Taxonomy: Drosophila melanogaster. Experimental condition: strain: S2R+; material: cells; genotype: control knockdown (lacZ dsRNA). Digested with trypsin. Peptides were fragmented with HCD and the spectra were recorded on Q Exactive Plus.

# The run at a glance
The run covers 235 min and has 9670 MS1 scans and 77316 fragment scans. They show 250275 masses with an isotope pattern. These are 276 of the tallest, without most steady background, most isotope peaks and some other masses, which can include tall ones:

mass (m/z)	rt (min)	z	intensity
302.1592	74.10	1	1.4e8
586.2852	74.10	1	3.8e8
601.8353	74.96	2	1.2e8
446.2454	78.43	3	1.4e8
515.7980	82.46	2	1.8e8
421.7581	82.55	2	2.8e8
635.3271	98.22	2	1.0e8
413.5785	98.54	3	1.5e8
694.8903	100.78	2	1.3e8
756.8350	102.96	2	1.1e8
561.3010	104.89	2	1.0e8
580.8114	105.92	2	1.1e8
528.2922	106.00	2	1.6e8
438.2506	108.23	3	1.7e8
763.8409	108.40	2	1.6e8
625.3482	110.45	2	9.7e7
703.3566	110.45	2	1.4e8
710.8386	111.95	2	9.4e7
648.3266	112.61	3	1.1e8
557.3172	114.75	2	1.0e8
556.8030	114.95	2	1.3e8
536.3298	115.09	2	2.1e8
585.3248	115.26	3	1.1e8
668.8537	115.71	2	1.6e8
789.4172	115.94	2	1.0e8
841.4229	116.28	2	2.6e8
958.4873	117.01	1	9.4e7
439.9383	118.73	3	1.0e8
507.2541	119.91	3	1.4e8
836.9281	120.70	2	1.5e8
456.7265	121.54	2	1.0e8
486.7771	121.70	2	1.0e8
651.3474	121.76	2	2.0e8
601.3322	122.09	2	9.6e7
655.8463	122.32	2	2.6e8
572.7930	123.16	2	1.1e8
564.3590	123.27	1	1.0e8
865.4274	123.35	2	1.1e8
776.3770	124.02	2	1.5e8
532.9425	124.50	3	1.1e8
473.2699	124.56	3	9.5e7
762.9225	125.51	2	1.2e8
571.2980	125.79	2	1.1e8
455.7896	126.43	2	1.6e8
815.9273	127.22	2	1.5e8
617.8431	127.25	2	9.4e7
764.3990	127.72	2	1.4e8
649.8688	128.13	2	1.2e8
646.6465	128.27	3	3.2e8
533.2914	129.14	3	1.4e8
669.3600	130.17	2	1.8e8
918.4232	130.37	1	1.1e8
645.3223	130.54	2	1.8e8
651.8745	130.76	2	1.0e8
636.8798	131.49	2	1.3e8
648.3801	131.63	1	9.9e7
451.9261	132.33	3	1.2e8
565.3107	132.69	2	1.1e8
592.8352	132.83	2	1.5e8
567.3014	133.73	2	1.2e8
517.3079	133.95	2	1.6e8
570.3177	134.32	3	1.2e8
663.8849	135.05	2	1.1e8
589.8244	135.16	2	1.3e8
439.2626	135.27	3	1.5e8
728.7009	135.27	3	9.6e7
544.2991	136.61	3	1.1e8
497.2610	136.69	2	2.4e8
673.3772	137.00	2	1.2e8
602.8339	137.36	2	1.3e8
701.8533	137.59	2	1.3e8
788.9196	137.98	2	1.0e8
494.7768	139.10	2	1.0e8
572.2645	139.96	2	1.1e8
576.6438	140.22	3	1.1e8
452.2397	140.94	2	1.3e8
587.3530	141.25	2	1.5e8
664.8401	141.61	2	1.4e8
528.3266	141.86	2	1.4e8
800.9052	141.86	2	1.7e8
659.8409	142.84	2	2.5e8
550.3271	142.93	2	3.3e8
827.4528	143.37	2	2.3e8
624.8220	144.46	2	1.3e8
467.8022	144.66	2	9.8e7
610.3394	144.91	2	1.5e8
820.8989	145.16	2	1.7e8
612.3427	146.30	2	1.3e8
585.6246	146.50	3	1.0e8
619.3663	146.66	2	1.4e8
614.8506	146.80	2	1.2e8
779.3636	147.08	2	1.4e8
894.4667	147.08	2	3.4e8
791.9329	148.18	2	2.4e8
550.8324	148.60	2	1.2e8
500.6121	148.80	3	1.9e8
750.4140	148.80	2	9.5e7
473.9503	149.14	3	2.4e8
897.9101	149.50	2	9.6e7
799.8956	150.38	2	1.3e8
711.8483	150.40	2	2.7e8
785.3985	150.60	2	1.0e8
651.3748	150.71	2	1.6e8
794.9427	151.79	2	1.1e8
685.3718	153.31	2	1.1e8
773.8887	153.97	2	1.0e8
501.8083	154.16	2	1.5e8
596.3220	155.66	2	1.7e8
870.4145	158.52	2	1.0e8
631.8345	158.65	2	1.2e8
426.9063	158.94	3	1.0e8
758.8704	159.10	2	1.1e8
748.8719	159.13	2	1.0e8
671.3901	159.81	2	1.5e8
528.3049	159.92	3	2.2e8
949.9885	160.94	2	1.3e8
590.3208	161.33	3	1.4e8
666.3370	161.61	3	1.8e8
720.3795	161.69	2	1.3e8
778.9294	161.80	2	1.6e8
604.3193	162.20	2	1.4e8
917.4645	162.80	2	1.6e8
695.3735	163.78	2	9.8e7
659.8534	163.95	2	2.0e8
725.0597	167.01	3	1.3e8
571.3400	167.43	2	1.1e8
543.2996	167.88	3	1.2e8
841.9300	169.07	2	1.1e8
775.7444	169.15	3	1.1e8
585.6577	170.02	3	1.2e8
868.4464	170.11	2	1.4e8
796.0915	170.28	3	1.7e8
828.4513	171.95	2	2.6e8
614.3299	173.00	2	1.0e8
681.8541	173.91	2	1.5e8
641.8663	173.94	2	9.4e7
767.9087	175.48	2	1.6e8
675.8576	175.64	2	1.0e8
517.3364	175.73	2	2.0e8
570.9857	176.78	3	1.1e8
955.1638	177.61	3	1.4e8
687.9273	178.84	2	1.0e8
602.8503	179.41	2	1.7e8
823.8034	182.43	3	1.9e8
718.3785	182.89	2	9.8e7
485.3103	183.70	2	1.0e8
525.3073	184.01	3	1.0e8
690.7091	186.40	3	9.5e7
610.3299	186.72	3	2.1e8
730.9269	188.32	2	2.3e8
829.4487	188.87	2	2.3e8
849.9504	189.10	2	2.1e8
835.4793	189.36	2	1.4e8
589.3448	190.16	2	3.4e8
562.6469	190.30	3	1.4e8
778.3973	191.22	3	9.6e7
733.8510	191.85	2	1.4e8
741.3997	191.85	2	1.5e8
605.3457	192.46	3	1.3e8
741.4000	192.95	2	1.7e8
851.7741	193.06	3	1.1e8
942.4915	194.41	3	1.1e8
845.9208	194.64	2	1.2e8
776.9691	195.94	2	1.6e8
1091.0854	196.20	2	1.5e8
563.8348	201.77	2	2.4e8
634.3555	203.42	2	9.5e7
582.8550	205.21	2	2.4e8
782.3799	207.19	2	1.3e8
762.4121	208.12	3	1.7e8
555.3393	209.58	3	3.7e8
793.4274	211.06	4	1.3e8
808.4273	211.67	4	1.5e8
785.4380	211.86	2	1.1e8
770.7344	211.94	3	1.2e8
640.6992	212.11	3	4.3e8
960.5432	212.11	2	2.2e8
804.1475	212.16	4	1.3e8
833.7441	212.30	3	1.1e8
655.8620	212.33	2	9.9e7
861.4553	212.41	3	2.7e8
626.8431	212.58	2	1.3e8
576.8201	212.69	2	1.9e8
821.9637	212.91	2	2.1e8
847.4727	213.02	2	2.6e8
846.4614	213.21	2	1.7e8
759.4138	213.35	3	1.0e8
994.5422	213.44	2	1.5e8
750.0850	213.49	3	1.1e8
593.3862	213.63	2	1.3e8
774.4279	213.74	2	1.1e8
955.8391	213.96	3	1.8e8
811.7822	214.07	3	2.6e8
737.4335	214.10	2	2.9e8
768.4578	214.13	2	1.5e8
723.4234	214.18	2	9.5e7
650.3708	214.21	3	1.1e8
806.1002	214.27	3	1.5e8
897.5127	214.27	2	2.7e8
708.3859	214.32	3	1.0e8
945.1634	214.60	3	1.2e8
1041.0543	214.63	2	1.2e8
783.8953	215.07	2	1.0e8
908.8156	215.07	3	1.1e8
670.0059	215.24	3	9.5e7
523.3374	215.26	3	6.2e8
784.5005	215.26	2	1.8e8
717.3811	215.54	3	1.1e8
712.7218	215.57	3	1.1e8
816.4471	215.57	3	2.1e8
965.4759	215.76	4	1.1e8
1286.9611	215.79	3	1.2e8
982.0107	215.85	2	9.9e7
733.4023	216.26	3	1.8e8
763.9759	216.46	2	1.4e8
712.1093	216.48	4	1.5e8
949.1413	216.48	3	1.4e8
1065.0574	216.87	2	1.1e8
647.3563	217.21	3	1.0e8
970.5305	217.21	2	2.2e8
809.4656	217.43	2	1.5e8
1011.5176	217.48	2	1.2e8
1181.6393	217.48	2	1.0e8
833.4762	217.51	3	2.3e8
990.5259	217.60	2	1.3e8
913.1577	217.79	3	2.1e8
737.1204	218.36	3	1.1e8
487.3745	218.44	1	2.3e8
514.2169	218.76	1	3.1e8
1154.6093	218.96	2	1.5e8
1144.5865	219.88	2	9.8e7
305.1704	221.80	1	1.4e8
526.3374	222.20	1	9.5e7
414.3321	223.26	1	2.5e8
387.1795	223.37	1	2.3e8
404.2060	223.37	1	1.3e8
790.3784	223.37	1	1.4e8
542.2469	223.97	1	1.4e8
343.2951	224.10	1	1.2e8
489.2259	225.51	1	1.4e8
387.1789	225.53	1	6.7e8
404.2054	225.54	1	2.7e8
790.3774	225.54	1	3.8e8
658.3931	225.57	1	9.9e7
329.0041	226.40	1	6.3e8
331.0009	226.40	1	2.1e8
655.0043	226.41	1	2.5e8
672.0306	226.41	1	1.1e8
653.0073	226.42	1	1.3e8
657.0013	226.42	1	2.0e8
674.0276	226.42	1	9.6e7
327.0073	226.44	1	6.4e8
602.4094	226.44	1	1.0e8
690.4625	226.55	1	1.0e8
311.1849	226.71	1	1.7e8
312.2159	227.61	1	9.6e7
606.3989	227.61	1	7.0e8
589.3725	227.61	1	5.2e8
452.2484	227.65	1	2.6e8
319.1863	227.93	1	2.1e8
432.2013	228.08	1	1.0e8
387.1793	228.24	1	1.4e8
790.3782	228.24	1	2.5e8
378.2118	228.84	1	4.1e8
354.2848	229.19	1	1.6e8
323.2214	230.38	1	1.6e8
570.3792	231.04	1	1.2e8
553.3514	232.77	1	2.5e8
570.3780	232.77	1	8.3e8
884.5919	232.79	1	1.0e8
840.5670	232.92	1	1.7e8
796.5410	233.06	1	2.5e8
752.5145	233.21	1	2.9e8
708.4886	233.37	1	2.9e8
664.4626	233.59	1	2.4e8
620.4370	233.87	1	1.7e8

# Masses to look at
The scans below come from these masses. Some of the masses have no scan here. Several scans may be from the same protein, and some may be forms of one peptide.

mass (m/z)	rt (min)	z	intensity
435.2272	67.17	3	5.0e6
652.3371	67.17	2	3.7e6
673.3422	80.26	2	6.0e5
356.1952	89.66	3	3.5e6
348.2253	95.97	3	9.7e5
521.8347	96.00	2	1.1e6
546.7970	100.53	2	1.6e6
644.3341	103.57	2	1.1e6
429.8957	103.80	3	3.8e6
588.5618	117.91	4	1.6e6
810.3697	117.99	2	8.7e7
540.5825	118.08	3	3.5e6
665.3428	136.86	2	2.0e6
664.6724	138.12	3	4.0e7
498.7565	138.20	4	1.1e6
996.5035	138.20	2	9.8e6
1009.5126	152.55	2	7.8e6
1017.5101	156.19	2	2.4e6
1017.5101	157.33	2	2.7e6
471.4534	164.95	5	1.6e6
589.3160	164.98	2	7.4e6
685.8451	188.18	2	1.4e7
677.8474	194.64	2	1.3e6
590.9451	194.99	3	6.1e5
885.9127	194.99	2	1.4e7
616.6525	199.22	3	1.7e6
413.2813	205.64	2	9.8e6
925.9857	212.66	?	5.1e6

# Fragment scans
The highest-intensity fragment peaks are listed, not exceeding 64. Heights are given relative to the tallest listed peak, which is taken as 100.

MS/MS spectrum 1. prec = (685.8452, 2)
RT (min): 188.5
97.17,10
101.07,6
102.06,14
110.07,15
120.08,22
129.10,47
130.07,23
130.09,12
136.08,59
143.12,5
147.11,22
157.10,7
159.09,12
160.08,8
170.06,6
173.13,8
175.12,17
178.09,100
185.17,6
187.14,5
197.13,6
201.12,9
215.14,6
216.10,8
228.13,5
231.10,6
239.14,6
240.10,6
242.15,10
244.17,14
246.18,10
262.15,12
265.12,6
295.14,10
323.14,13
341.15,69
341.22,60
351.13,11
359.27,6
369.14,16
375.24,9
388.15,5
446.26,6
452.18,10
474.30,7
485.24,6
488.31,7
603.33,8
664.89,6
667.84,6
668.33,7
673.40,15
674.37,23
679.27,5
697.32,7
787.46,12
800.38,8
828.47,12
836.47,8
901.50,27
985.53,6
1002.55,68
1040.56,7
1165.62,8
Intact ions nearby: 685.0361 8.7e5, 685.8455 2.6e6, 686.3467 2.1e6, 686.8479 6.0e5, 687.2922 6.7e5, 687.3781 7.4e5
Peak labels:
m/z 147.11: y(1) +K
m/z 246.18: y(2) +V
m/z 359.27: y(3) +L
m/z 488.31: y(4) +E
m/z 603.33: y(5) +D
m/z 674.37: y(6) +A
m/z 787.46: y(7) +L
m/z 901.50: y(8) +N
m/z 1002.55: y(9) +T
m/z 1165.62: y(10) +Y
m/z 369.14: b(2) +[+42.0106]-YY
m/z 697.32: b(5) +TNL
m/z 129.10: y(1)-H2O
m/z 130.09: y(1)-NH3
m/z 985.53: y(9)-NH3
m/z 351.13: b(2)-H2O
m/z 452.18: b(3)-H2O
m/z 178.09: a(1)
m/z 341.15: a(2)
m/z 216.10: int TN
m/z 228.13: int NL
m/z 265.12: int YT
m/z 102.06: E immonium
m/z 136.08: Y immonium
Best hit: [+42.0106]-YYTNLADELVK (confidence 75%); else something else (confidence 25%)

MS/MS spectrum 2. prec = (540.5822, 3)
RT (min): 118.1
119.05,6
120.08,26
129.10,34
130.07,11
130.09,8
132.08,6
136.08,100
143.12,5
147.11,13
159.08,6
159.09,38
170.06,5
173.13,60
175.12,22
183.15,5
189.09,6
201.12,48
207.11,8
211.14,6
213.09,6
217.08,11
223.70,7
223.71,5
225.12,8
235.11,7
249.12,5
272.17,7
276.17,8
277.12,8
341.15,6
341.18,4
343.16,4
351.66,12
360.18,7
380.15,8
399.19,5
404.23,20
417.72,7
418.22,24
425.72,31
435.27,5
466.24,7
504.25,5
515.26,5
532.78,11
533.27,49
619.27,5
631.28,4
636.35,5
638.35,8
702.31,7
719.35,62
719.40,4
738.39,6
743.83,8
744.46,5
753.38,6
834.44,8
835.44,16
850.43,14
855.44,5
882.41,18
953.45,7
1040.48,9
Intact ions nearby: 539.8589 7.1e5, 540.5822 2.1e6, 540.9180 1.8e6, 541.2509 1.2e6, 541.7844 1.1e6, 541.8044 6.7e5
Peak labels:
m/z 175.12: y(1) +R
m/z 276.17: y(2) +T
m/z 404.23: y(3) +Q
m/z 533.27: y(4) +E
m/z 719.35: y(5) +W
m/z 360.18: y(5)++
m/z 882.41: y(6) +Y
m/z 953.45: y(7) +A
m/z 1040.48: y(8) +S
m/z 201.12: b(2) +TV
m/z 515.26: y(4)-H2O
m/z 702.31: y(5)-NH3
m/z 351.66: y(5)-NH3++
m/z 399.19: b(4)-H2O
m/z 173.13: a(2)
m/z 159.08: int SA
m/z 189.09: int SE-CO
m/z 207.11: int AY-CO
m/z 217.08: int SE
m/z 235.11: int AY
m/z 380.15: int SEY
m/z 136.08: Y immonium
m/z 159.09: W immonium
Best hit: TVSEYSAYWEQTR (confidence 99%)

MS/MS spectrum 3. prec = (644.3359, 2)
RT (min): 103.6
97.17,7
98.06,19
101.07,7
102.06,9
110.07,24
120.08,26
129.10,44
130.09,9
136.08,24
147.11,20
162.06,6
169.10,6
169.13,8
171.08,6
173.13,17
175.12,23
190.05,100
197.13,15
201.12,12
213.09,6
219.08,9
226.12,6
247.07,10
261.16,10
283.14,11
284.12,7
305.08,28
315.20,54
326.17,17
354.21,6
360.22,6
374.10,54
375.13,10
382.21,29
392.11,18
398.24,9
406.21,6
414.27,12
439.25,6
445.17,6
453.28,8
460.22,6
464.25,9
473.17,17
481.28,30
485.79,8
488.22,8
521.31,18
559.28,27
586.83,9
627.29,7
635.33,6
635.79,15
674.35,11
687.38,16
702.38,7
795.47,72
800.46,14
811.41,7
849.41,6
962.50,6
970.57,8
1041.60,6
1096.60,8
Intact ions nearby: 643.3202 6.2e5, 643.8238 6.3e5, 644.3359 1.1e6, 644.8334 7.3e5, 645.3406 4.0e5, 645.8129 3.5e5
Peak labels:
m/z 175.12: y(1) +R
m/z 559.28: y(5)
m/z 687.38: y(6) +K
m/z 800.46: y(7) +L
m/z 970.57: y(9) +GL
m/z 485.79: y(9)++
m/z 1041.60: y(10) +A
m/z 521.31: y(10)++
m/z 586.83: y(11)++ +M
m/z 247.07: b(2) +DM
m/z 375.13: b(4) +AG
m/z 488.22: b(5) +L
m/z 219.08: a(2)
m/z 460.22: a(5)
m/z 635.33: precursor-H2O++
m/z 102.06: E immonium
Best hit: DMAGLLKPESAR (confidence 90%)

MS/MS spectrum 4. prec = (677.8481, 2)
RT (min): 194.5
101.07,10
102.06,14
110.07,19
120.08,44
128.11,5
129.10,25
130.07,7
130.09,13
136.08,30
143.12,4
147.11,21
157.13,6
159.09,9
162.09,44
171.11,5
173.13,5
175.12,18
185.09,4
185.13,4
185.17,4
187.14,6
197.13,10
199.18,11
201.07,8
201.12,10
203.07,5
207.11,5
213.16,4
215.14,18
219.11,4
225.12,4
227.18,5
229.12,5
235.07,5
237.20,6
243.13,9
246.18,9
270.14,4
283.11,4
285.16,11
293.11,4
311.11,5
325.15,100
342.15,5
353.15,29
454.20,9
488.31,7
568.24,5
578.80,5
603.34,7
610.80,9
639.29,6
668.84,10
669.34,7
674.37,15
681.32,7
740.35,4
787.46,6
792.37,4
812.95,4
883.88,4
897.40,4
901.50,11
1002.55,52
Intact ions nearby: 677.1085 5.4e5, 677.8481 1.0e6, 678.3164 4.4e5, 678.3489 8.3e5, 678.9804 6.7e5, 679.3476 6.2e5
Peak labels:
m/z 147.11: y(1) +K
m/z 246.18: y(2) +V
m/z 488.31: y(4) +EL
m/z 603.34: y(5) +D
m/z 674.37: y(6) +A
m/z 787.46: y(7) +L
m/z 901.50: y(8) +N
m/z 1002.55: y(9) +T
m/z 353.15: b(2) +[+26.0157]-YY
m/z 454.20: b(3) +T
m/z 568.24: b(4) +N
m/z 681.32: b(5) +L
m/z 129.10: y(1)-H2O
m/z 130.09: y(1)-NH3
m/z 162.09: a(1)
m/z 325.15: a(2)
m/z 668.84: precursor-H2O++
m/z 669.34: precursor-NH3++
m/z 157.13: int LA-CO
m/z 185.13: int LA
m/z 185.17: int LV-CO
m/z 213.16: int LV
m/z 215.14: int EL-CO
m/z 225.12: int EL-H2O
m/z 243.13: int EL
m/z 102.06: E immonium
m/z 136.08: Y immonium
Best hit: [+26.0157]-YYTNLADELVK (confidence 80%); else something else (confidence 20%)

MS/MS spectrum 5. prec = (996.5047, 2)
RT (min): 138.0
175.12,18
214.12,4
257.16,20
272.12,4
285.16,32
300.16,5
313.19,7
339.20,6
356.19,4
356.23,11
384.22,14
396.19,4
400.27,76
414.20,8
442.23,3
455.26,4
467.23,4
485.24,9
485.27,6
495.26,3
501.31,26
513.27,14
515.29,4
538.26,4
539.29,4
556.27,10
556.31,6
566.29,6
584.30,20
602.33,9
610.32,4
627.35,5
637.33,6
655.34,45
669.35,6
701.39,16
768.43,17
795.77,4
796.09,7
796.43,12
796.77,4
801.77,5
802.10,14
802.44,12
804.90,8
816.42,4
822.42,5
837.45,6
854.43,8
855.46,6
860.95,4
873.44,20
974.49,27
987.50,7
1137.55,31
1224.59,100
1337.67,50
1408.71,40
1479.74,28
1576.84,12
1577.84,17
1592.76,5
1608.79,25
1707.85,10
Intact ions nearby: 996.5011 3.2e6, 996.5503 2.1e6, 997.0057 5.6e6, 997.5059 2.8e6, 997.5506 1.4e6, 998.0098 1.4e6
Peak labels:
m/z 175.12: y(1) +R
m/z 400.27: y(3) +PK
m/z 515.29: y(4) +D
m/z 602.33: y(5) +S
m/z 701.39: y(6) +V
m/z 816.42: y(7) +D
m/z 873.44: y(8) +G
m/z 974.49: y(9) +T
m/z 1137.55: y(10) +Y
m/z 1224.59: y(11) +S
m/z 1337.67: y(12) +I
m/z 1408.71: y(13) +A
m/z 1479.74: y(14) +A
m/z 1608.79: y(15) +E
m/z 804.90: y(15)++
m/z 1707.85: y(16) +V
m/z 854.43: y(16)++
m/z 285.16: b(4)
m/z 384.22: b(5) +V
m/z 513.27: b(6) +E
m/z 584.30: b(7) +A
m/z 655.34: b(8) +A
m/z 768.43: b(9) +I
m/z 855.46: b(10) +S
m/z 1592.76: b(17)
m/z 495.26: b(6)-H2O
m/z 566.29: b(7)-H2O
m/z 637.33: b(8)-H2O
m/z 837.45: b(10)-H2O
m/z 257.16: a(4)
m/z 356.23: a(5)
m/z 485.27: a(6)
m/z 556.31: a(7)
m/z 627.35: a(8)
m/z 987.50: precursor-H2O++
m/z 214.12: int GGV
m/z 272.12: int EAA
m/z 300.16: int VEA
m/z 313.19: int GGVV
Best hit: AGGVVEAAISYTGDVSDPKR (confidence 99%)

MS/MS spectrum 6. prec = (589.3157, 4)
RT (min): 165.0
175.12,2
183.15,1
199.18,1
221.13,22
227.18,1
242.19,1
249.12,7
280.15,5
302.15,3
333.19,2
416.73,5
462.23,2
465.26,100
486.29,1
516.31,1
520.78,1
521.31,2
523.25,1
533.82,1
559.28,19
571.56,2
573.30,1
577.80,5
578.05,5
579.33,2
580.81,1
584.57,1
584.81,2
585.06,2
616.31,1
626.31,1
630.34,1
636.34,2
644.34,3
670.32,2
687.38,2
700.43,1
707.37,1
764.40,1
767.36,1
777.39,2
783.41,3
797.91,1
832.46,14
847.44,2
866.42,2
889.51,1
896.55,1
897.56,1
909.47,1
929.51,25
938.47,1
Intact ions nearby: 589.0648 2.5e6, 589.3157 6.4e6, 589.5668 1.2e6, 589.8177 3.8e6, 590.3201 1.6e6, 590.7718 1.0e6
Peak labels:
m/z 175.12: y(1) +R
m/z 333.19: y(3) +SA
m/z 462.23: y(4) +E
m/z 559.28: y(5) +P
m/z 280.15: y(5)++
m/z 687.38: y(6) +K
m/z 521.31: y(10)++
m/z 579.33: b(6)
Best hit: AGTHVLC[+125.0477]IKDM[+15.9949]AGLLKPESAR selected as M+3 (confidence 90%)

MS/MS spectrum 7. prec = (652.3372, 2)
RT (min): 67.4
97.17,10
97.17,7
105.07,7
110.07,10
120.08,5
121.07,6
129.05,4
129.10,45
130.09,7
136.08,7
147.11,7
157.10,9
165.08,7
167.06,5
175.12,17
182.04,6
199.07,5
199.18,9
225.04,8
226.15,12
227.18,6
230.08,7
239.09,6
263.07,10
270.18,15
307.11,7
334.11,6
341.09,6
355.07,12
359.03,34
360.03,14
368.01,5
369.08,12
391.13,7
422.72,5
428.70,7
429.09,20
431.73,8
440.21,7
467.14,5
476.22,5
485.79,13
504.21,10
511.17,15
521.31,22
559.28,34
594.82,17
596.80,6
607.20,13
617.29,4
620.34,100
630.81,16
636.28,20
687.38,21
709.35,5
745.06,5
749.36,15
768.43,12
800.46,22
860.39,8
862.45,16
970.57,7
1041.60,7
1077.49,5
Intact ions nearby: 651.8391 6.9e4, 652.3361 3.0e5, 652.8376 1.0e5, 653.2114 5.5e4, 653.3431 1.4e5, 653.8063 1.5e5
Against scan 3, the neutral mass is about 16.00 Da heavier. Recurring here: that scan's y(1), y(5), y(6), y(7), y(9), y(9)++, y(10) and y(10)++. Moved by the same mass, divided by the ion's charge: that scan's b(4) to 391.13, b(5) to 504.21, y(11)++ to 594.82.
Peak labels:
m/z 175.12: y(1) +R
m/z 559.28: y(5)
m/z 687.38: y(6) +K
m/z 800.46: y(7) +L
m/z 970.57: y(9) +GL
m/z 485.79: y(9)++
m/z 1041.60: y(10) +A
m/z 521.31: y(10)++
m/z 594.82: y(11)++ +M[+15.9949]
m/z 263.07: b(2) +DM[+15.9949]
m/z 334.11: b(3) +A
m/z 391.13: b(4) +G
m/z 504.21: b(5) +L
m/z 617.29: b(6) +L
m/z 199.07: b(2)-CH4SO
m/z 440.21: b(5)-CH4SO
m/z 476.22: a(5)
m/z 620.34: precursor-CH4SO++
Best hit: DM[+15.9949]AGLLKPESAR (confidence 99%)

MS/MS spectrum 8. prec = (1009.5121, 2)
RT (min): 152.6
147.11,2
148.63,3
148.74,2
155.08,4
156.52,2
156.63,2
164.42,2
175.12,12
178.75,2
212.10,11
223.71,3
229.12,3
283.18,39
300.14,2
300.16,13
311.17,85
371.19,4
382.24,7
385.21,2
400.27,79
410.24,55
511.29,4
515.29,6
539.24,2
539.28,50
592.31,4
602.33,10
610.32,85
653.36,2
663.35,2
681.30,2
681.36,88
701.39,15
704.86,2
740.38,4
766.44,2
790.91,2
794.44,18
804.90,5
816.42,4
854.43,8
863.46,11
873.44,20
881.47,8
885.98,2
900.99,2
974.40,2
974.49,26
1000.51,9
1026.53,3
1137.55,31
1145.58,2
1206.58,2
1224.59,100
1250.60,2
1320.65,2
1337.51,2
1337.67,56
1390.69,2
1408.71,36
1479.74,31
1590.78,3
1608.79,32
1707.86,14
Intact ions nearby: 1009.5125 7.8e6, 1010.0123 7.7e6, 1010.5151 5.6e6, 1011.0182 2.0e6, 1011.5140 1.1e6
Compared with scan 5, this peptide measures about 26.01 Da heavier. Recurring here: scan 5's y(11), y(12), y(13), y(14), y(15), y(15)++, y(16) and y(16)++. Moved by the same mass: that scan's b(4) to 311.17, b(5) to 410.24, b(6) to 539.28, b(7) to 610.32, b(8) to 681.36.
Peak labels:
m/z 175.12: y(1) +R
m/z 400.27: y(3) +PK
m/z 515.29: y(4) +D
m/z 602.33: y(5) +S
m/z 701.39: y(6) +V
m/z 816.42: y(7) +D
m/z 873.44: y(8) +G
m/z 974.49: y(9) +T
m/z 1137.55: y(10) +Y
m/z 1224.59: y(11) +S
m/z 1337.67: y(12) +I
m/z 1408.71: y(13) +A
m/z 704.86: y(13)++
m/z 1479.74: y(14) +A
m/z 740.38: y(14)++
m/z 1608.79: y(15) +E
m/z 804.90: y(15)++
m/z 1707.86: y(16) +V
m/z 854.43: y(16)++
m/z 155.08: b(2) +[+26.0157]-AG
m/z 212.10: b(3) +G
m/z 311.17: b(4) +V
m/z 410.24: b(5) +V
m/z 539.28: b(6) +E
m/z 610.32: b(7) +A
m/z 681.36: b(8) +A
m/z 794.44: b(9) +I
m/z 881.47: b(10) +S
m/z 1145.58: b(12) +YT
m/z 1206.58: y(11)-H2O
m/z 1320.65: y(12)-NH3
m/z 1390.69: y(13)-H2O
m/z 1590.78: y(15)-H2O
m/z 592.31: b(7)-H2O
m/z 663.35: b(8)-H2O
m/z 863.46: b(10)-H2O
m/z 1026.53: b(11)-H2O
m/z 283.18: a(4)
m/z 382.24: a(5)
m/z 511.29: a(6)
m/z 653.36: a(8)
m/z 766.44: a(9)
m/z 1000.51: precursor-H2O++
m/z 229.12: int VE
m/z 300.16: int VEA
m/z 371.19: int VEAA
m/z 385.21: int GVVE
Best hit: [+26.0157]-AGGVVEAAISYTGDVSDPKR (confidence 90%)

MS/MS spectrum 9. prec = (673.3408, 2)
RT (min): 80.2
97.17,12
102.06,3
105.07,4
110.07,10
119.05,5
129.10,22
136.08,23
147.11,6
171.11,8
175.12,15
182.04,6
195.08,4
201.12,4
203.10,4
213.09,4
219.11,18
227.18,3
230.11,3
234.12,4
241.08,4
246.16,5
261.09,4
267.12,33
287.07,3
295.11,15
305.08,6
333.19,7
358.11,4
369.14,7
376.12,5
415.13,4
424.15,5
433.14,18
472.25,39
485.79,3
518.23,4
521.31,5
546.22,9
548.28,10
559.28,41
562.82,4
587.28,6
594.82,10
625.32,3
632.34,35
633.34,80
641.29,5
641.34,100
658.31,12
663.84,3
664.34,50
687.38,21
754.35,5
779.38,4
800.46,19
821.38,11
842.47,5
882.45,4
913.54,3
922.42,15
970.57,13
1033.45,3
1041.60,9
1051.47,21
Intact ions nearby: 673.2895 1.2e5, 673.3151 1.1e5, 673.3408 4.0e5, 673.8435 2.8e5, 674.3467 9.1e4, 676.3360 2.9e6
Against scan 7, this peptide measures about 42.01 Da heavier. Shared peaks include that scan's y(5), y(6), y(7), y(9), y(9)++, y(10), y(10)++ and y(11)++. Shifted by that mass: scan 7's b(2) to 305.08, b(3) to 376.12, b(4) to 433.14, b(5) to 546.22.
Peak labels:
m/z 175.12: y(1) +R
m/z 246.16: y(2) +A
m/z 333.19: y(3) +S
m/z 559.28: y(5) +PE
m/z 687.38: y(6) +K
m/z 800.46: y(7) +L
m/z 913.54: y(8) +L
m/z 970.57: y(9) +G
m/z 485.79: y(9)++
m/z 1041.60: y(10) +A
m/z 521.31: y(10)++
m/z 594.82: y(11)++ +M[+15.9949]
m/z 305.08: b(2) +[+42.0106]-DM[+15.9949]
m/z 376.12: b(3) +A
m/z 433.14: b(4) +G
m/z 546.22: b(5) +L
m/z 562.82: y(11)-CH4SO++
m/z 241.08: b(2)-CH4SO
m/z 287.07: b(2)-H2O
m/z 358.11: b(3)-H2O
m/z 369.14: b(4)-CH4SO
m/z 415.13: b(4)-H2O
m/z 641.29: b(6)-H2O
m/z 518.23: a(5)
m/z 641.34: precursor-CH4SO++
m/z 664.34: precursor-H2O++
m/z 102.06: E immonium
Best hit: [+42.0106]-DM[+15.9949]AGLLKPESAR (confidence 65%); else something else (confidence 35%)

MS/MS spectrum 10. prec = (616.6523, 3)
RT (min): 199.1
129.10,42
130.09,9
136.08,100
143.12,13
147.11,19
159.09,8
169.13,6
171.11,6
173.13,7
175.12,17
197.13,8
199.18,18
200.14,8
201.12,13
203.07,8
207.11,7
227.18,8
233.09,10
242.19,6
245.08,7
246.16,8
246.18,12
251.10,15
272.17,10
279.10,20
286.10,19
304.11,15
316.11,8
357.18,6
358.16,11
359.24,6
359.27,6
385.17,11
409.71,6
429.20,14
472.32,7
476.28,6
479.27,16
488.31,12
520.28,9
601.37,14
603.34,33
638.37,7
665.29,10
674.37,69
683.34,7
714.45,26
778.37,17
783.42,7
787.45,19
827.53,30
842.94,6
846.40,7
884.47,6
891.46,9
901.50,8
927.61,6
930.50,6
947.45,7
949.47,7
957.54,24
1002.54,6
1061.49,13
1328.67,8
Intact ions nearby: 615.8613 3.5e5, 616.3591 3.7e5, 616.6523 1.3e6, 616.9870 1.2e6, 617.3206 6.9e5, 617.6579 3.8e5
Peak labels:
m/z 147.11: y(1) +K
m/z 246.18: y(2) +V
m/z 359.27: y(3) +L
m/z 488.31: y(4) +E
m/z 603.34: y(5) +D
m/z 674.37: y(6) +A
m/z 787.45: y(7) +L
m/z 901.50: y(8) +N
m/z 1002.54: y(9) +T
m/z 1328.67: y(11) +YY
m/z 842.94: y(14)++ +DLK
m/z 279.10: b(2) +YD
m/z 520.28: b(4) +LK
m/z 683.34: b(5) +Y
m/z 846.40: b(6) +Y
m/z 947.45: b(7) +T
m/z 1061.49: b(8) +N
m/z 129.10: y(1)-H2O
m/z 130.09: y(1)-NH3
m/z 884.47: y(8)-NH3
m/z 251.10: a(2)
m/z 242.19: int LK
m/z 245.08: int DE
m/z 316.11: int ADE
m/z 358.16: int DEL
m/z 429.20: int LADE
m/z 136.08: Y immonium
Best hit: YDLKYYTNLADELVK (confidence 99%)
Another precursor seems to contribute: SDTVLLELIAR, charge 2, m/z 615.36; its peaks: y(1) 175.12, b(2) 203.07, y(2) 246.16, b(3) 304.11, y(3) 359.24, y(4) 472.32, y(5) 601.37, y(6) 714.45, y(7) 827.53

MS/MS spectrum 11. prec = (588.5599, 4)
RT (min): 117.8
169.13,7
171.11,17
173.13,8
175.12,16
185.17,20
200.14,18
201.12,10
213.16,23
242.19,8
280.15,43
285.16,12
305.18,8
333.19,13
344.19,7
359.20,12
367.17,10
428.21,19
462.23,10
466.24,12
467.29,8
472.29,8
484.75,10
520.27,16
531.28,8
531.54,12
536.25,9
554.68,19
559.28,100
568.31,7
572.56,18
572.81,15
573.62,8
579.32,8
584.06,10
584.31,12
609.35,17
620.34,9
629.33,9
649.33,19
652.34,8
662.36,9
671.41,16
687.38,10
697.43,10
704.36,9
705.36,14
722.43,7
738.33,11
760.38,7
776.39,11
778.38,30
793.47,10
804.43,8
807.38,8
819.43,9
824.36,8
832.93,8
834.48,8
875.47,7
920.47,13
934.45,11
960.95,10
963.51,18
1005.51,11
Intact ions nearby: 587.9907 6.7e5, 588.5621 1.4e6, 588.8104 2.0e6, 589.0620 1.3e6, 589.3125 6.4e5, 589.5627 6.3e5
Compared with scan 7, this peptide measures about 1047.55 Da heavier. The peaks in common include scan 7's y(1), y(5) and y(6).
Peak labels:
m/z 175.12: y(1) +R
m/z 333.19: y(3) +SA
m/z 462.23: y(4) +E
m/z 559.28: y(5) +P
m/z 280.15: y(5)++
m/z 687.38: y(6) +K
m/z 344.19: y(6)++
m/z 652.34: y(12)++
m/z 629.33: y(16)+++
m/z 662.36: y(17)+++ +V
m/z 531.28: y(18)++++ +H
m/z 367.17: b(4)
m/z 466.24: b(5) +V
m/z 579.32: b(6) +L
m/z 807.38: b(7) +C[+125.0477]
m/z 920.47: b(8) +I
m/z 776.39: b(14)++
m/z 832.93: b(15)++ +L
m/z 620.34: y(12)-CH4SO++
m/z 572.56: precursor-CH4SO++++
m/z 584.06: precursor-H2O++++
m/z 584.31: precursor-NH3++++
m/z 531.54: y(18)++++ iso1
m/z 572.81: precursor-CH4SO++++ iso1
Best hit: AGTHVLC[+125.0477]IKDM[+15.9949]AGLLKPESAR (confidence 99%)

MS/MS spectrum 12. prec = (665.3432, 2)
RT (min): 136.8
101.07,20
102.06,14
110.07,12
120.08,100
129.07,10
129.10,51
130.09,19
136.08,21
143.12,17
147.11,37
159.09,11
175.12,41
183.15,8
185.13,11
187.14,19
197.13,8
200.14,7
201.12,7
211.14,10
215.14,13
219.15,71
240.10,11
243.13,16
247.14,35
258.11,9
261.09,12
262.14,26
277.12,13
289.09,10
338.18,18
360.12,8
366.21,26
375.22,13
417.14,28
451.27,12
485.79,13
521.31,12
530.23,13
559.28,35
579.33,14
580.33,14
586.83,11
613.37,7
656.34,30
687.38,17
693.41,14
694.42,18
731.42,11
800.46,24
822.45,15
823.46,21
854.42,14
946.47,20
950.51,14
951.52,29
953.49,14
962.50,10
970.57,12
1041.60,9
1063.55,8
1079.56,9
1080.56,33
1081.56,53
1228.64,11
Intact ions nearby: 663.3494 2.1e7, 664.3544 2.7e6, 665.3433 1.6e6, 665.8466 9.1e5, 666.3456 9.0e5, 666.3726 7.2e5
Compared with scan 3, this peptide measures about 42.01 Da heavier. Shared peaks include scan 3's y(5), y(6), y(7), y(9), y(9)++, y(10), y(10)++ and y(11)++. Shifted by that mass: that scan's b(2) to 289.09, b(4) to 417.14, b(5) to 530.23.
Peak labels:
m/z 175.12: y(1) +R
m/z 559.28: y(5)
m/z 687.38: y(6) +K
m/z 800.46: y(7) +L
m/z 970.57: y(9) +GL
m/z 485.79: y(9)++
m/z 1041.60: y(10) +A
m/z 521.31: y(10)++
m/z 586.83: y(11)++ +M
m/z 289.09: b(2) +[+42.0106]-DM
m/z 360.12: b(3) +A
m/z 417.14: b(4) +G
m/z 530.23: b(5) +L
m/z 261.09: a(2)
m/z 656.34: precursor-H2O++
m/z 102.06: E immonium
Best hit: [+42.0106]-DMAGLLKPESAR (confidence 80%); else something else (confidence 20%)

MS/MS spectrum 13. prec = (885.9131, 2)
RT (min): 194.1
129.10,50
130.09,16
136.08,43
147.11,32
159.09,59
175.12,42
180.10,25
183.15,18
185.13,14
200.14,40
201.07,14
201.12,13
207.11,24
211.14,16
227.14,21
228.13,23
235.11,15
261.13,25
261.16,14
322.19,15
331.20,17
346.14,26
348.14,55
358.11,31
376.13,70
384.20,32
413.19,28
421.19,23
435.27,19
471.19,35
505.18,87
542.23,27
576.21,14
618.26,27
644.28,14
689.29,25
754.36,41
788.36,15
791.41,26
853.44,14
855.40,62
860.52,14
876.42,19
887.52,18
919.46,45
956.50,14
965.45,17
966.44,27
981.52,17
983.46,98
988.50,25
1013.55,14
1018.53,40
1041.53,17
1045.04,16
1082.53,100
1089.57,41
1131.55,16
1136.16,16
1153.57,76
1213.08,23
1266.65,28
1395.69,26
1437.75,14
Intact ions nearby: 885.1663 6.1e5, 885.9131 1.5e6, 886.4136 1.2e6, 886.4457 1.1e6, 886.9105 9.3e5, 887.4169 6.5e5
Peak labels:
m/z 175.12: y(1) +R
m/z 322.19: y(2) +F
m/z 435.27: y(3) +I
m/z 754.36: y(6) +GM[+15.9949]D
m/z 855.40: y(7) +T
m/z 983.46: y(8) +Q
m/z 1082.53: y(9) +V
m/z 1153.57: y(10) +A
m/z 1266.65: y(11) +L
m/z 1395.69: y(12) +E
m/z 376.13: b(2) +FC[+125.0477]
m/z 505.18: b(3) +E
m/z 618.26: b(4) +L
m/z 689.29: b(5) +A
m/z 788.36: b(6) +V
m/z 791.41: y(7)-CH4SO
m/z 919.46: y(8)-CH4SO
m/z 965.45: y(8)-H2O
m/z 966.44: y(8)-NH3
m/z 1018.53: y(9)-CH4SO
m/z 1089.57: y(10)-CH4SO
m/z 348.14: a(2)
m/z 185.13: int LA
m/z 200.14: int VQ-CO
m/z 228.13: int VQ
m/z 358.11: int C[+125.0477]E
m/z 471.19: int C[+125.0477]EL
m/z 542.23: int C[+125.0477]ELA
Best hit: FC[+125.0477]ELAVQTGM[+15.9949]DIFR (confidence 99%)

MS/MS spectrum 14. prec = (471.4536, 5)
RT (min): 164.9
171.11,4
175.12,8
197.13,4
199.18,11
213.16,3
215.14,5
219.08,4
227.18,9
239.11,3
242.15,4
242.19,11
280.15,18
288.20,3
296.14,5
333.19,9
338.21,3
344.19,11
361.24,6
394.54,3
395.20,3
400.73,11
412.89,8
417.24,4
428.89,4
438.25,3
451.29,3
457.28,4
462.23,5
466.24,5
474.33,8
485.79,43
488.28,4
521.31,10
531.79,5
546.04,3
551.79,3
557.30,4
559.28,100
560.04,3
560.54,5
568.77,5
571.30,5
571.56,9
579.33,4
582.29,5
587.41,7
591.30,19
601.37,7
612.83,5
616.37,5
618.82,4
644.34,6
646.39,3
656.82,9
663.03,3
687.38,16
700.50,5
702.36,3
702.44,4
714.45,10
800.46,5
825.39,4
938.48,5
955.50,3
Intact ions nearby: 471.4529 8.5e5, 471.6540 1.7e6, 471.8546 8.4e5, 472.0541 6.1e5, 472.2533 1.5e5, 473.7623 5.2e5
Peak labels:
m/z 175.12: y(1) +R
m/z 333.19: y(3) +SA
m/z 462.23: y(4) +E
m/z 559.28: y(5) +P
m/z 280.15: y(5)++
m/z 687.38: y(6) +K
m/z 344.19: y(6)++
m/z 800.46: y(7) +L
m/z 400.73: y(7)++
m/z 457.28: y(8)++ +L
m/z 485.79: y(9)++ +G
m/z 521.31: y(10)++ +A
m/z 466.24: b(5)
m/z 579.33: b(6) +L
m/z 582.29: b(10)++
m/z 438.25: a(5)
m/z 171.11: int GL
m/z 199.18: int LL-CO
m/z 213.16: int VL
m/z 219.08: int M[+15.9949]A
m/z 227.18: int LL
m/z 239.11: int TH
m/z 242.15: int AGL
m/z 242.19: int IK
m/z 296.14: int GTH
m/z 395.20: int GTHV
Best hit: AGTHVLC[+125.0477]IKDM[+15.9949]AGLLKPESAR selected as M+2 (confidence 99%)

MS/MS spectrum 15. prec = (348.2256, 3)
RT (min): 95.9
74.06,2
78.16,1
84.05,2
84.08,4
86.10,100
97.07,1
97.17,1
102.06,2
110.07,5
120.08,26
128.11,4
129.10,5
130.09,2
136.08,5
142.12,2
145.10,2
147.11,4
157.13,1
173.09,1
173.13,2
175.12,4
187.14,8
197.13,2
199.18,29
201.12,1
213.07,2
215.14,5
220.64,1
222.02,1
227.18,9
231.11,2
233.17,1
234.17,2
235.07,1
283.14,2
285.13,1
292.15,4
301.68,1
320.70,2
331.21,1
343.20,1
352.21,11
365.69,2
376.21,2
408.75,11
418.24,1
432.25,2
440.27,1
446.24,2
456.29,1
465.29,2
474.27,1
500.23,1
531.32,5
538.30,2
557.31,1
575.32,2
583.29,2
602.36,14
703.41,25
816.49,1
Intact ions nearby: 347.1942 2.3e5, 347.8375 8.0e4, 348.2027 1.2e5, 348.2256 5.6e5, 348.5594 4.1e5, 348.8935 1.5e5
Peak labels:
m/z 147.11: y(1) +K
m/z 74.06: y(1)++
m/z 418.24: y(3) +RD
m/z 531.32: y(4) +I
m/z 602.36: y(5) +A
m/z 301.68: y(5)++
m/z 703.41: y(6) +T
m/z 352.21: y(6)++
m/z 816.49: y(7) +I
m/z 408.75: y(7)++
m/z 465.29: y(8)++ +L
m/z 227.18: b(2) +LL
m/z 129.10: y(1)-H2O
m/z 130.09: y(1)-NH3
m/z 343.20: y(6)-H2O++
m/z 456.29: y(8)-H2O++
m/z 440.27: b(8)-NH3++
m/z 199.18: a(2)
m/z 145.10: int TA-CO
m/z 173.09: int TA
m/z 187.14: int IT-CO
m/z 197.13: int IT-H2O
m/z 215.14: int IT
m/z 84.08: K-NH3 immonium
m/z 86.10: L/I immonium
Best hit: LLITAIRDK (confidence 99%)

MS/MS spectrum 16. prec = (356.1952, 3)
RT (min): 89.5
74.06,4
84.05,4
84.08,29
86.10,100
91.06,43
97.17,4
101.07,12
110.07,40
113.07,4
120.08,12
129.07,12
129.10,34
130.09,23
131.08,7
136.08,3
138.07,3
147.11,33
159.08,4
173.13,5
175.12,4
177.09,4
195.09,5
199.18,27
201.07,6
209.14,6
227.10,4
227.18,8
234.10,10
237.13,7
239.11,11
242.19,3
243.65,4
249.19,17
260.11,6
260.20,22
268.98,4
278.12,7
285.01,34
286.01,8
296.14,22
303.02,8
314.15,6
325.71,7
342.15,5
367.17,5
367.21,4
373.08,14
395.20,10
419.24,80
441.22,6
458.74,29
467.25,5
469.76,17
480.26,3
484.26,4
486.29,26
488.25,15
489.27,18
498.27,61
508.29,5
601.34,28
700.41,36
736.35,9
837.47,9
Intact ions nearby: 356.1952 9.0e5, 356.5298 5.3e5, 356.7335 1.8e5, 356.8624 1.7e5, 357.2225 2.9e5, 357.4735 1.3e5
Peak labels:
m/z 147.11: y(1) +K
m/z 74.06: y(1)++
m/z 260.20: y(2) +I
m/z 488.25: y(3) +C[+125.0477]
m/z 601.34: y(4) +L
m/z 700.41: y(5) +V
m/z 837.47: y(6) +H
m/z 419.24: y(6)++
m/z 469.76: y(7)++ +T
m/z 498.27: y(8)++ +G
m/z 129.07: b(2) +AG
m/z 367.17: b(4) +TH
m/z 129.10: y(1)-H2O
m/z 130.09: y(1)-NH3
m/z 242.19: y(2)-H2O
m/z 489.27: y(8)-H2O++
m/z 101.07: a(2)
m/z 131.08: int GT-CO
m/z 159.08: int GT
m/z 209.14: int HV-CO
m/z 237.13: int HV
m/z 239.11: int TH
m/z 278.12: int GTH-H2O
m/z 296.14: int GTH
m/z 314.15: int LC[+125.0477]-CO
m/z 342.15: int LC[+125.0477]
m/z 395.20: int GTHV
m/z 441.22: int VLC[+125.0477]
m/z 84.08: K-NH3 immonium
m/z 86.10: L/I immonium
m/z 110.07: H immonium
Best hit: AGTHVLC[+125.0477]IK (confidence 99%)

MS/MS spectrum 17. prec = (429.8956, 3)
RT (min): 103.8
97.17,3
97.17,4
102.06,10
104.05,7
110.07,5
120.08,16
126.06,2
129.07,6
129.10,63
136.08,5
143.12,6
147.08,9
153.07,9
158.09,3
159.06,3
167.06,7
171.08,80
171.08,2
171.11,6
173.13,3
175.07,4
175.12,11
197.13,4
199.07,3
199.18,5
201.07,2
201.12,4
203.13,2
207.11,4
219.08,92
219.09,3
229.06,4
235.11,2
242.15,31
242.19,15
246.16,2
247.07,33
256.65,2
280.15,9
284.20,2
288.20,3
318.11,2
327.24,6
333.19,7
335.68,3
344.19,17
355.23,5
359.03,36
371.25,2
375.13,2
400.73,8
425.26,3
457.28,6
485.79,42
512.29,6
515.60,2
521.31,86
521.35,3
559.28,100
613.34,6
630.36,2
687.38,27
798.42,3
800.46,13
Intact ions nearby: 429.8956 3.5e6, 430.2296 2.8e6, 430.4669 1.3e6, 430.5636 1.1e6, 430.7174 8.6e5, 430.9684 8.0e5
Same neutral mass as scan 3, at another charge and at about the same time. The peaks in common include scan 3's b(2), b(4), y(1), y(5), y(6), y(7), y(9)++ and y(10)++.
Peak labels:
m/z 175.12: y(1) +R
m/z 246.16: y(2) +A
m/z 333.19: y(3) +S
m/z 559.28: y(5) +PE
m/z 280.15: y(5)++
m/z 687.38: y(6) +K
m/z 344.19: y(6)++
m/z 800.46: y(7) +L
m/z 400.73: y(7)++
m/z 457.28: y(8)++ +L
m/z 485.79: y(9)++ +G
m/z 521.31: y(10)++ +A
m/z 247.07: b(2) +DM
m/z 318.11: b(3) +A
m/z 375.13: b(4) +G
m/z 158.09: y(1)-NH3
m/z 335.68: y(6)-NH3++
m/z 229.06: b(2)-H2O
m/z 219.08: a(2)
m/z 129.07: int AG
m/z 143.12: int GL-CO
m/z 171.11: int GL
m/z 242.15: int AGL
m/z 242.19: int LK
m/z 284.20: int GLL
m/z 355.23: int AGLL
m/z 102.06: E immonium
m/z 104.05: M immonium
Best hit: DMAGLLKPESAR (confidence 99%)
Another precursor seems to contribute: SSFDKNLENATSHLR, charge 4, m/z 430.47; its peaks: b(2) 175.07, y(2) 288.20, y(3) 425.26, y(4) 512.29, y(5) 613.34, y(7) 798.42

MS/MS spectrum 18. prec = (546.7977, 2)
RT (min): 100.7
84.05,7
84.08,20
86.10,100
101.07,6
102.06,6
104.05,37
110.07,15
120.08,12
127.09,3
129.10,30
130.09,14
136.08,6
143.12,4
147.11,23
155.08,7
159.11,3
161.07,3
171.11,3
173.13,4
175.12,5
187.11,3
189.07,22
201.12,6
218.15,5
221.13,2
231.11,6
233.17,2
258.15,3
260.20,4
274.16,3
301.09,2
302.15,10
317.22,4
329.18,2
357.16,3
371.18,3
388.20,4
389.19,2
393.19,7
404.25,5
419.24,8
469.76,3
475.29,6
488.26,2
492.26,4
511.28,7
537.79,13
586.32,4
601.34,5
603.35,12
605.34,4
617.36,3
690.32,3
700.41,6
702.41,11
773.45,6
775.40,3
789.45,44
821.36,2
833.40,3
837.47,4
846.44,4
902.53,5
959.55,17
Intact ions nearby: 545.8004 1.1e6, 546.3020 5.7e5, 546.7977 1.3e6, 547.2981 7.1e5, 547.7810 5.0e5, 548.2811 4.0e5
Against scan 16, this peptide measures about 26.02 Da heavier. Recurring here: scan 16's y(1), y(2), y(3), y(4), y(5), y(6), y(6)++ and y(7)++. Shifted by that mass: that scan's b(2) to 155.08, b(4) to 393.19.
Peak labels:
m/z 147.11: y(1) +K
m/z 260.20: y(2) +I
m/z 488.26: y(3) +C[+125.0477]
m/z 601.34: y(4) +L
m/z 700.41: y(5) +V
m/z 837.47: y(6) +H
m/z 419.24: y(6)++
m/z 469.76: y(7)++ +T
m/z 155.08: b(2) +[+26.0157]-AG
m/z 393.19: b(4) +TH
m/z 492.26: b(5) +V
m/z 605.34: b(6) +L
m/z 833.40: b(7) +C[+125.0477]
m/z 129.10: y(1)-H2O
m/z 130.09: y(1)-NH3
m/z 127.09: a(2)
m/z 537.79: precursor-H2O++
m/z 84.08: K-NH3 immonium
m/z 86.10: L/I immonium
m/z 110.07: H immonium
Best hit: [+26.0157]-AGTHVLC[+125.0477]IK (confidence 50%); else something else (confidence 50%)

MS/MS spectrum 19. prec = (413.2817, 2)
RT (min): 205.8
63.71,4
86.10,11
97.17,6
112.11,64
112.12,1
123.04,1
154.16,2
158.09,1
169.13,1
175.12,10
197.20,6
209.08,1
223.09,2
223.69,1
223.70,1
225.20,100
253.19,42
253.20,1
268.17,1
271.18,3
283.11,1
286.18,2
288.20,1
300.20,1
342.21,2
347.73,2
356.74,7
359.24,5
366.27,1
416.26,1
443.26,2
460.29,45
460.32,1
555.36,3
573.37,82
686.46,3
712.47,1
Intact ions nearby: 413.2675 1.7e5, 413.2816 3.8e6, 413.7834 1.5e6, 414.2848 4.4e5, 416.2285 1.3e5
Peak labels:
m/z 175.12: y(1) +R
m/z 288.20: y(2) +I
m/z 359.24: y(3) +A
m/z 460.29: y(4) +T
m/z 573.37: y(5) +I
m/z 686.46: y(6) +L
m/z 253.19: b(2) +[+26.0157]-LL
m/z 366.27: b(3) +I
m/z 158.09: y(1)-NH3
m/z 271.18: y(2)-NH3
m/z 342.21: y(3)-NH3
m/z 443.26: y(4)-NH3
m/z 555.36: y(5)-H2O
m/z 112.11: a(1)
m/z 225.20: a(2)
m/z 268.17: int ITA-H2O
m/z 286.18: int ITA
m/z 86.10: L/I immonium
Best hit: [+26.0157]-LLITAIR (confidence 80%); else something else (confidence 20%)

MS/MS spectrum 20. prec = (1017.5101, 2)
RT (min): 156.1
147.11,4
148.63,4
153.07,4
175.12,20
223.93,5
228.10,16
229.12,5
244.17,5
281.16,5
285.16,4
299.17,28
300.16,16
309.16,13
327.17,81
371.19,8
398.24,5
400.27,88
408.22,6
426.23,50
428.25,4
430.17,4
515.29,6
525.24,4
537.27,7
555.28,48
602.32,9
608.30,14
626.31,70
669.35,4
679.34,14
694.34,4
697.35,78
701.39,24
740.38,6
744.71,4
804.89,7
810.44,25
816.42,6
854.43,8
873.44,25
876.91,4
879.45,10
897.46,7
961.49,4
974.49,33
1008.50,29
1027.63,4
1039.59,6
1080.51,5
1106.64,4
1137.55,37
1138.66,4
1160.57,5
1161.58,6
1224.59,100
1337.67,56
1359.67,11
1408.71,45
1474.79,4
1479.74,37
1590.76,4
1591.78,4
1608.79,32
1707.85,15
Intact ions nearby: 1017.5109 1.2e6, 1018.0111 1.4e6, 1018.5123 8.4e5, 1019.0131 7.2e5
Against scan 5, the neutral mass is about 42.01 Da heavier. Shared peaks include scan 5's y(11), y(12), y(13), y(14), y(15), y(15)++, y(16) and y(16)++. Moved by the same mass: that scan's b(4) to 327.17, b(5) to 426.23, b(6) to 555.28, b(7) to 626.31, b(8) to 697.35.
Peak labels:
m/z 175.12: y(1) +R
m/z 400.27: y(3) +PK
m/z 515.29: y(4) +D
m/z 602.32: y(5) +S
m/z 701.39: y(6) +V
m/z 816.42: y(7) +D
m/z 873.44: y(8) +G
m/z 974.49: y(9) +T
m/z 1137.55: y(10) +Y
m/z 1224.59: y(11) +S
m/z 1337.67: y(12) +I
m/z 1408.71: y(13) +A
m/z 1479.74: y(14) +A
m/z 740.38: y(14)++
m/z 1608.79: y(15) +E
m/z 804.89: y(15)++
m/z 1707.85: y(16) +V
m/z 854.43: y(16)++
m/z 228.10: b(3) +[+42.0106]-AGG
m/z 327.17: b(4) +V
m/z 426.23: b(5) +V
m/z 555.28: b(6) +E
m/z 626.31: b(7) +A
m/z 697.35: b(8) +A
m/z 810.44: b(9) +I
m/z 897.46: b(10) +S
m/z 1161.58: b(12) +YT
m/z 1590.76: y(15)-H2O
m/z 153.07: b(2)-H2O
m/z 309.16: b(4)-H2O
m/z 408.22: b(5)-H2O
m/z 537.27: b(6)-H2O
m/z 608.30: b(7)-H2O
m/z 679.34: b(8)-H2O
m/z 879.45: b(10)-H2O
m/z 299.17: a(4)
m/z 398.24: a(5)
m/z 669.35: a(8)
m/z 1008.50: precursor-H2O++
m/z 229.12: int VE
m/z 300.16: int VEA
m/z 371.19: int VEAA
m/z 1591.78: y(15)-H2O iso1
Best hit: [+42.0106]-AGGVVEAAISYTGDVSDPKR (confidence 70%); else something else (confidence 30%)

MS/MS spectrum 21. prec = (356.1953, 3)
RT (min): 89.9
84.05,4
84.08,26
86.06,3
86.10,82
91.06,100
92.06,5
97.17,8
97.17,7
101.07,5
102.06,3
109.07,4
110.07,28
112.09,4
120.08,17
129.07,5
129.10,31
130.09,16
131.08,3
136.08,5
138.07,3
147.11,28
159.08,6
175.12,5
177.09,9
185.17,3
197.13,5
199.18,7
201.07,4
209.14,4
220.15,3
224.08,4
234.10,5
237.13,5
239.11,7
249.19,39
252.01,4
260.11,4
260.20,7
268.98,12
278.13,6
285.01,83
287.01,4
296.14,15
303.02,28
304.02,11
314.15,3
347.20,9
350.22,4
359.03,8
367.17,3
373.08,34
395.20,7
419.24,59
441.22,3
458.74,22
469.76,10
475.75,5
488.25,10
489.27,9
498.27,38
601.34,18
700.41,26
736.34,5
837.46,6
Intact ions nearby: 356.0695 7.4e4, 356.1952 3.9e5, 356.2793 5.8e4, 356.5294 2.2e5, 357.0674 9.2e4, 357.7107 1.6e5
Same precursor as scan 16 and at about the same time. Shared peaks include scan 16's y(2), y(3), y(4), y(5), y(6), y(6)++, y(7)++ and y(8)++.
Peak labels:
m/z 147.11: y(1) +K
m/z 260.20: y(2) +I
m/z 488.25: y(3) +C[+125.0477]
m/z 601.34: y(4) +L
m/z 700.41: y(5) +V
m/z 837.46: y(6) +H
m/z 419.24: y(6)++
m/z 469.76: y(7)++ +T
m/z 498.27: y(8)++ +G
m/z 129.07: b(2) +AG
m/z 367.17: b(4) +TH
m/z 129.10: y(1)-H2O
m/z 130.09: y(1)-NH3
m/z 489.27: y(8)-H2O++
m/z 101.07: a(2)
m/z 278.13: int GTH-H2O
m/z 296.14: int GTH
m/z 350.22: int HVL
m/z 395.20: int GTHV
m/z 441.22: int VLC[+125.0477]
m/z 84.08: K-NH3 immonium
m/z 86.10: L/I immonium
m/z 110.07: H immonium
Best hit: AGTHVLC[+125.0477]IK (confidence 99%)

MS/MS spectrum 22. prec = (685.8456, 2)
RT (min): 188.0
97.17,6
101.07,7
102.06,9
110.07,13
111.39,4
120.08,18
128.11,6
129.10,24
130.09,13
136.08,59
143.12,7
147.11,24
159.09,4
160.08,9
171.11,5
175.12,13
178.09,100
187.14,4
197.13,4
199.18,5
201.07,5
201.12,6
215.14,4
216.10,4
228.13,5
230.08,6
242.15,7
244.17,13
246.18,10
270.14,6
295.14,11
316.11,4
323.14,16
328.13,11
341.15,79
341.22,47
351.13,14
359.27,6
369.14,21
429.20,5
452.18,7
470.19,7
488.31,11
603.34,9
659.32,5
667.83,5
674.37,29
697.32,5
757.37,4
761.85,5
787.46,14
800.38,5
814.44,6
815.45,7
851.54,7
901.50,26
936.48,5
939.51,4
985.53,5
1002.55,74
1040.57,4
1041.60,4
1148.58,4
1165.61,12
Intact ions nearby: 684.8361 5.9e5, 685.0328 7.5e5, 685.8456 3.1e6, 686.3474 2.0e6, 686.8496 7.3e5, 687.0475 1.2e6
Compared with scan 10, this peptide measures about 477.26 Da lighter. The peaks in common include scan 10's y(2), y(3), y(4), y(5), y(6), y(7), y(8) and y(9). Shifted by that mass: that scan's b(6) to 369.14 (b(2) here), b(7) to 470.19 (b(3) here).
Peak labels:
m/z 147.11: y(1) +K
m/z 246.18: y(2) +V
m/z 359.27: y(3) +L
m/z 488.31: y(4) +E
m/z 603.34: y(5) +D
m/z 674.37: y(6) +A
m/z 787.46: y(7) +L
m/z 901.50: y(8) +N
m/z 1002.55: y(9) +T
m/z 1165.61: y(10) +Y
m/z 369.14: b(2) +[+42.0106]-YY
m/z 470.19: b(3) +T
m/z 697.32: b(5) +NL
m/z 129.10: y(1)-H2O
m/z 130.09: y(1)-NH3
m/z 985.53: y(9)-NH3
m/z 1148.58: y(10)-NH3
m/z 351.13: b(2)-H2O
m/z 452.18: b(3)-H2O
m/z 178.09: a(1)
m/z 341.15: a(2)
m/z 216.10: int TN
m/z 228.13: int NL
m/z 316.11: int ADE
m/z 429.20: int LADE
m/z 102.06: E immonium
m/z 136.08: Y immonium
Best hit: [+42.0106]-YYTNLADELVK (confidence 80%); else something else (confidence 20%)

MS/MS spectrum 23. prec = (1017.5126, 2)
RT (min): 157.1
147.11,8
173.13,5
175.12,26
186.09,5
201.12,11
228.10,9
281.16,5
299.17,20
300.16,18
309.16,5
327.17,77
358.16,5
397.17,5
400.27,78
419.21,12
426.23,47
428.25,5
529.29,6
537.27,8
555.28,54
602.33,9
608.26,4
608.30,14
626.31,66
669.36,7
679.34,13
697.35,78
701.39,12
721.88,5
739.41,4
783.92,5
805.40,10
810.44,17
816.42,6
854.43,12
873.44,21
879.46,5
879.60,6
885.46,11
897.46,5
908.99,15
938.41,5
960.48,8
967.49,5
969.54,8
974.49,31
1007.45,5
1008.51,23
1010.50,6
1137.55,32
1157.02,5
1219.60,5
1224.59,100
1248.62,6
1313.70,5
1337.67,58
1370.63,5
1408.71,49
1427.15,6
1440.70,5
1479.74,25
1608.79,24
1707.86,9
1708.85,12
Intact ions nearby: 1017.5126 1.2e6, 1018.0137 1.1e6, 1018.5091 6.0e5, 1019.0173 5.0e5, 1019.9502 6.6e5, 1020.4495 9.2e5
Against scan 5, the neutral mass is about 42.02 Da heavier. Shared peaks include that scan's y(10), y(11), y(12), y(13), y(14), y(15), y(16) and y(16)++. Shifted by that mass: that scan's b(4) to 327.17, b(5) to 426.23, b(6) to 555.28, b(7) to 626.31, b(8) to 697.35.
Peak labels:
m/z 175.12: y(1) +R
m/z 400.27: y(3) +PK
m/z 602.33: y(5) +SD
m/z 701.39: y(6) +V
m/z 816.42: y(7) +D
m/z 873.44: y(8) +G
m/z 974.49: y(9) +T
m/z 1137.55: y(10) +Y
m/z 1224.59: y(11) +S
m/z 1337.67: y(12) +I
m/z 1408.71: y(13) +A
m/z 1479.74: y(14) +A
m/z 1608.79: y(15) +E
m/z 1707.86: y(16) +V
m/z 854.43: y(16)++
m/z 228.10: b(3) +[+42.0106]-AGG
m/z 327.17: b(4) +V
m/z 426.23: b(5) +V
m/z 555.28: b(6) +E
m/z 626.31: b(7) +A
m/z 697.35: b(8) +A
m/z 810.44: b(9) +I
m/z 309.16: b(4)-H2O
m/z 537.27: b(6)-H2O
m/z 608.30: b(7)-H2O
m/z 679.34: b(8)-H2O
m/z 879.46: b(10)-H2O
m/z 299.17: a(4)
m/z 669.36: a(8)
m/z 1008.51: precursor-H2O++
m/z 173.13: int IS-CO
m/z 201.12: int IS
m/z 300.16: int VEA
m/z 1708.85: y(16) iso1
Best hit: [+42.0106]-AGGVVEAAISYTGDVSDPKR (confidence 80%); else something else (confidence 20%)

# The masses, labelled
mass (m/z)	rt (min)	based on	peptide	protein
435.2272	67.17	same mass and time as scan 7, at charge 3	DM[+15.9949]AGLLKPESAR	Pcb
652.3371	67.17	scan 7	DM[+15.9949]AGLLKPESAR	Pcb
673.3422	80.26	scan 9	[+42.0106]-DM[+15.9949]AGLLKPESAR (uncertain)	Pcb, if the peptide is right
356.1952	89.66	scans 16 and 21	AGTHVLC[+125.0477]IK	Pcb
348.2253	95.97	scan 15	LLITAIRDK	Pcb
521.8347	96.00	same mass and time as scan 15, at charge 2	LLITAIRDK	Pcb
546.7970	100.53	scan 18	[+26.0157]-AGTHVLC[+125.0477]IK (uncertain)	Pcb, if the peptide is right
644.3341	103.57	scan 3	DMAGLLKPESAR	Pcb
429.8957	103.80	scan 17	DMAGLLKPESAR	Pcb
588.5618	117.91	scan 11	AGTHVLC[+125.0477]IKDM[+15.9949]AGLLKPESAR	Pcb
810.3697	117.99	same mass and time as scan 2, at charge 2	TVSEYSAYWEQTR	Pcb
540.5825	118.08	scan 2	TVSEYSAYWEQTR	Pcb
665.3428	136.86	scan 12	[+42.0106]-DMAGLLKPESAR (uncertain)	Pcb, if the peptide is right
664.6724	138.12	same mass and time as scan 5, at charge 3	AGGVVEAAISYTGDVSDPKR	Pcb
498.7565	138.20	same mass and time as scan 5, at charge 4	AGGVVEAAISYTGDVSDPKR	Pcb
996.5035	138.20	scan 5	AGGVVEAAISYTGDVSDPKR	Pcb
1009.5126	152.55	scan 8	[+26.0157]-AGGVVEAAISYTGDVSDPKR	Pcb
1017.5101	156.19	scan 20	[+42.0106]-AGGVVEAAISYTGDVSDPKR (uncertain)	Pcb, if the peptide is right
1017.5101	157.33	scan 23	[+42.0106]-AGGVVEAAISYTGDVSDPKR (uncertain)	Pcb, if the peptide is right
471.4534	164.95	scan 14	AGTHVLC[+125.0477]IKDM[+15.9949]AGLLKPESAR selected as M+2	Pcb
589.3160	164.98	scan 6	AGTHVLC[+125.0477]IKDM[+15.9949]AGLLKPESAR selected as M+3	Pcb
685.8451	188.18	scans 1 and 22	[+42.0106]-YYTNLADELVK (uncertain)	Pcb, if the peptide is right
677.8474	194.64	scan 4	[+26.0157]-YYTNLADELVK (uncertain)	Pcb, if the peptide is right
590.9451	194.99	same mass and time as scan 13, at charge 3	FC[+125.0477]ELAVQTGM[+15.9949]DIFR	Pcb
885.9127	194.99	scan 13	FC[+125.0477]ELAVQTGM[+15.9949]DIFR	Pcb
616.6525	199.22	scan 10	YDLKYYTNLADELVK	Pcb
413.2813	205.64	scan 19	[+26.0157]-LLITAIR (uncertain)	Pcb, if the peptide is right
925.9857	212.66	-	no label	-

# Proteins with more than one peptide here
- Scans 2, 3, 5, 6, 7, 8, 10, 11, 13, 14, 15, 16, 17 and 21: 8 peptides of Pyruvate carboxylase (Pcb, Q0E9E2). These scans cover residues 681-694, 715-734, 737-781 and 849-861 of its 1197 residues. Scans 1, 4, 9, 12, 18, 19, 20, 22 and 23 may belong here too.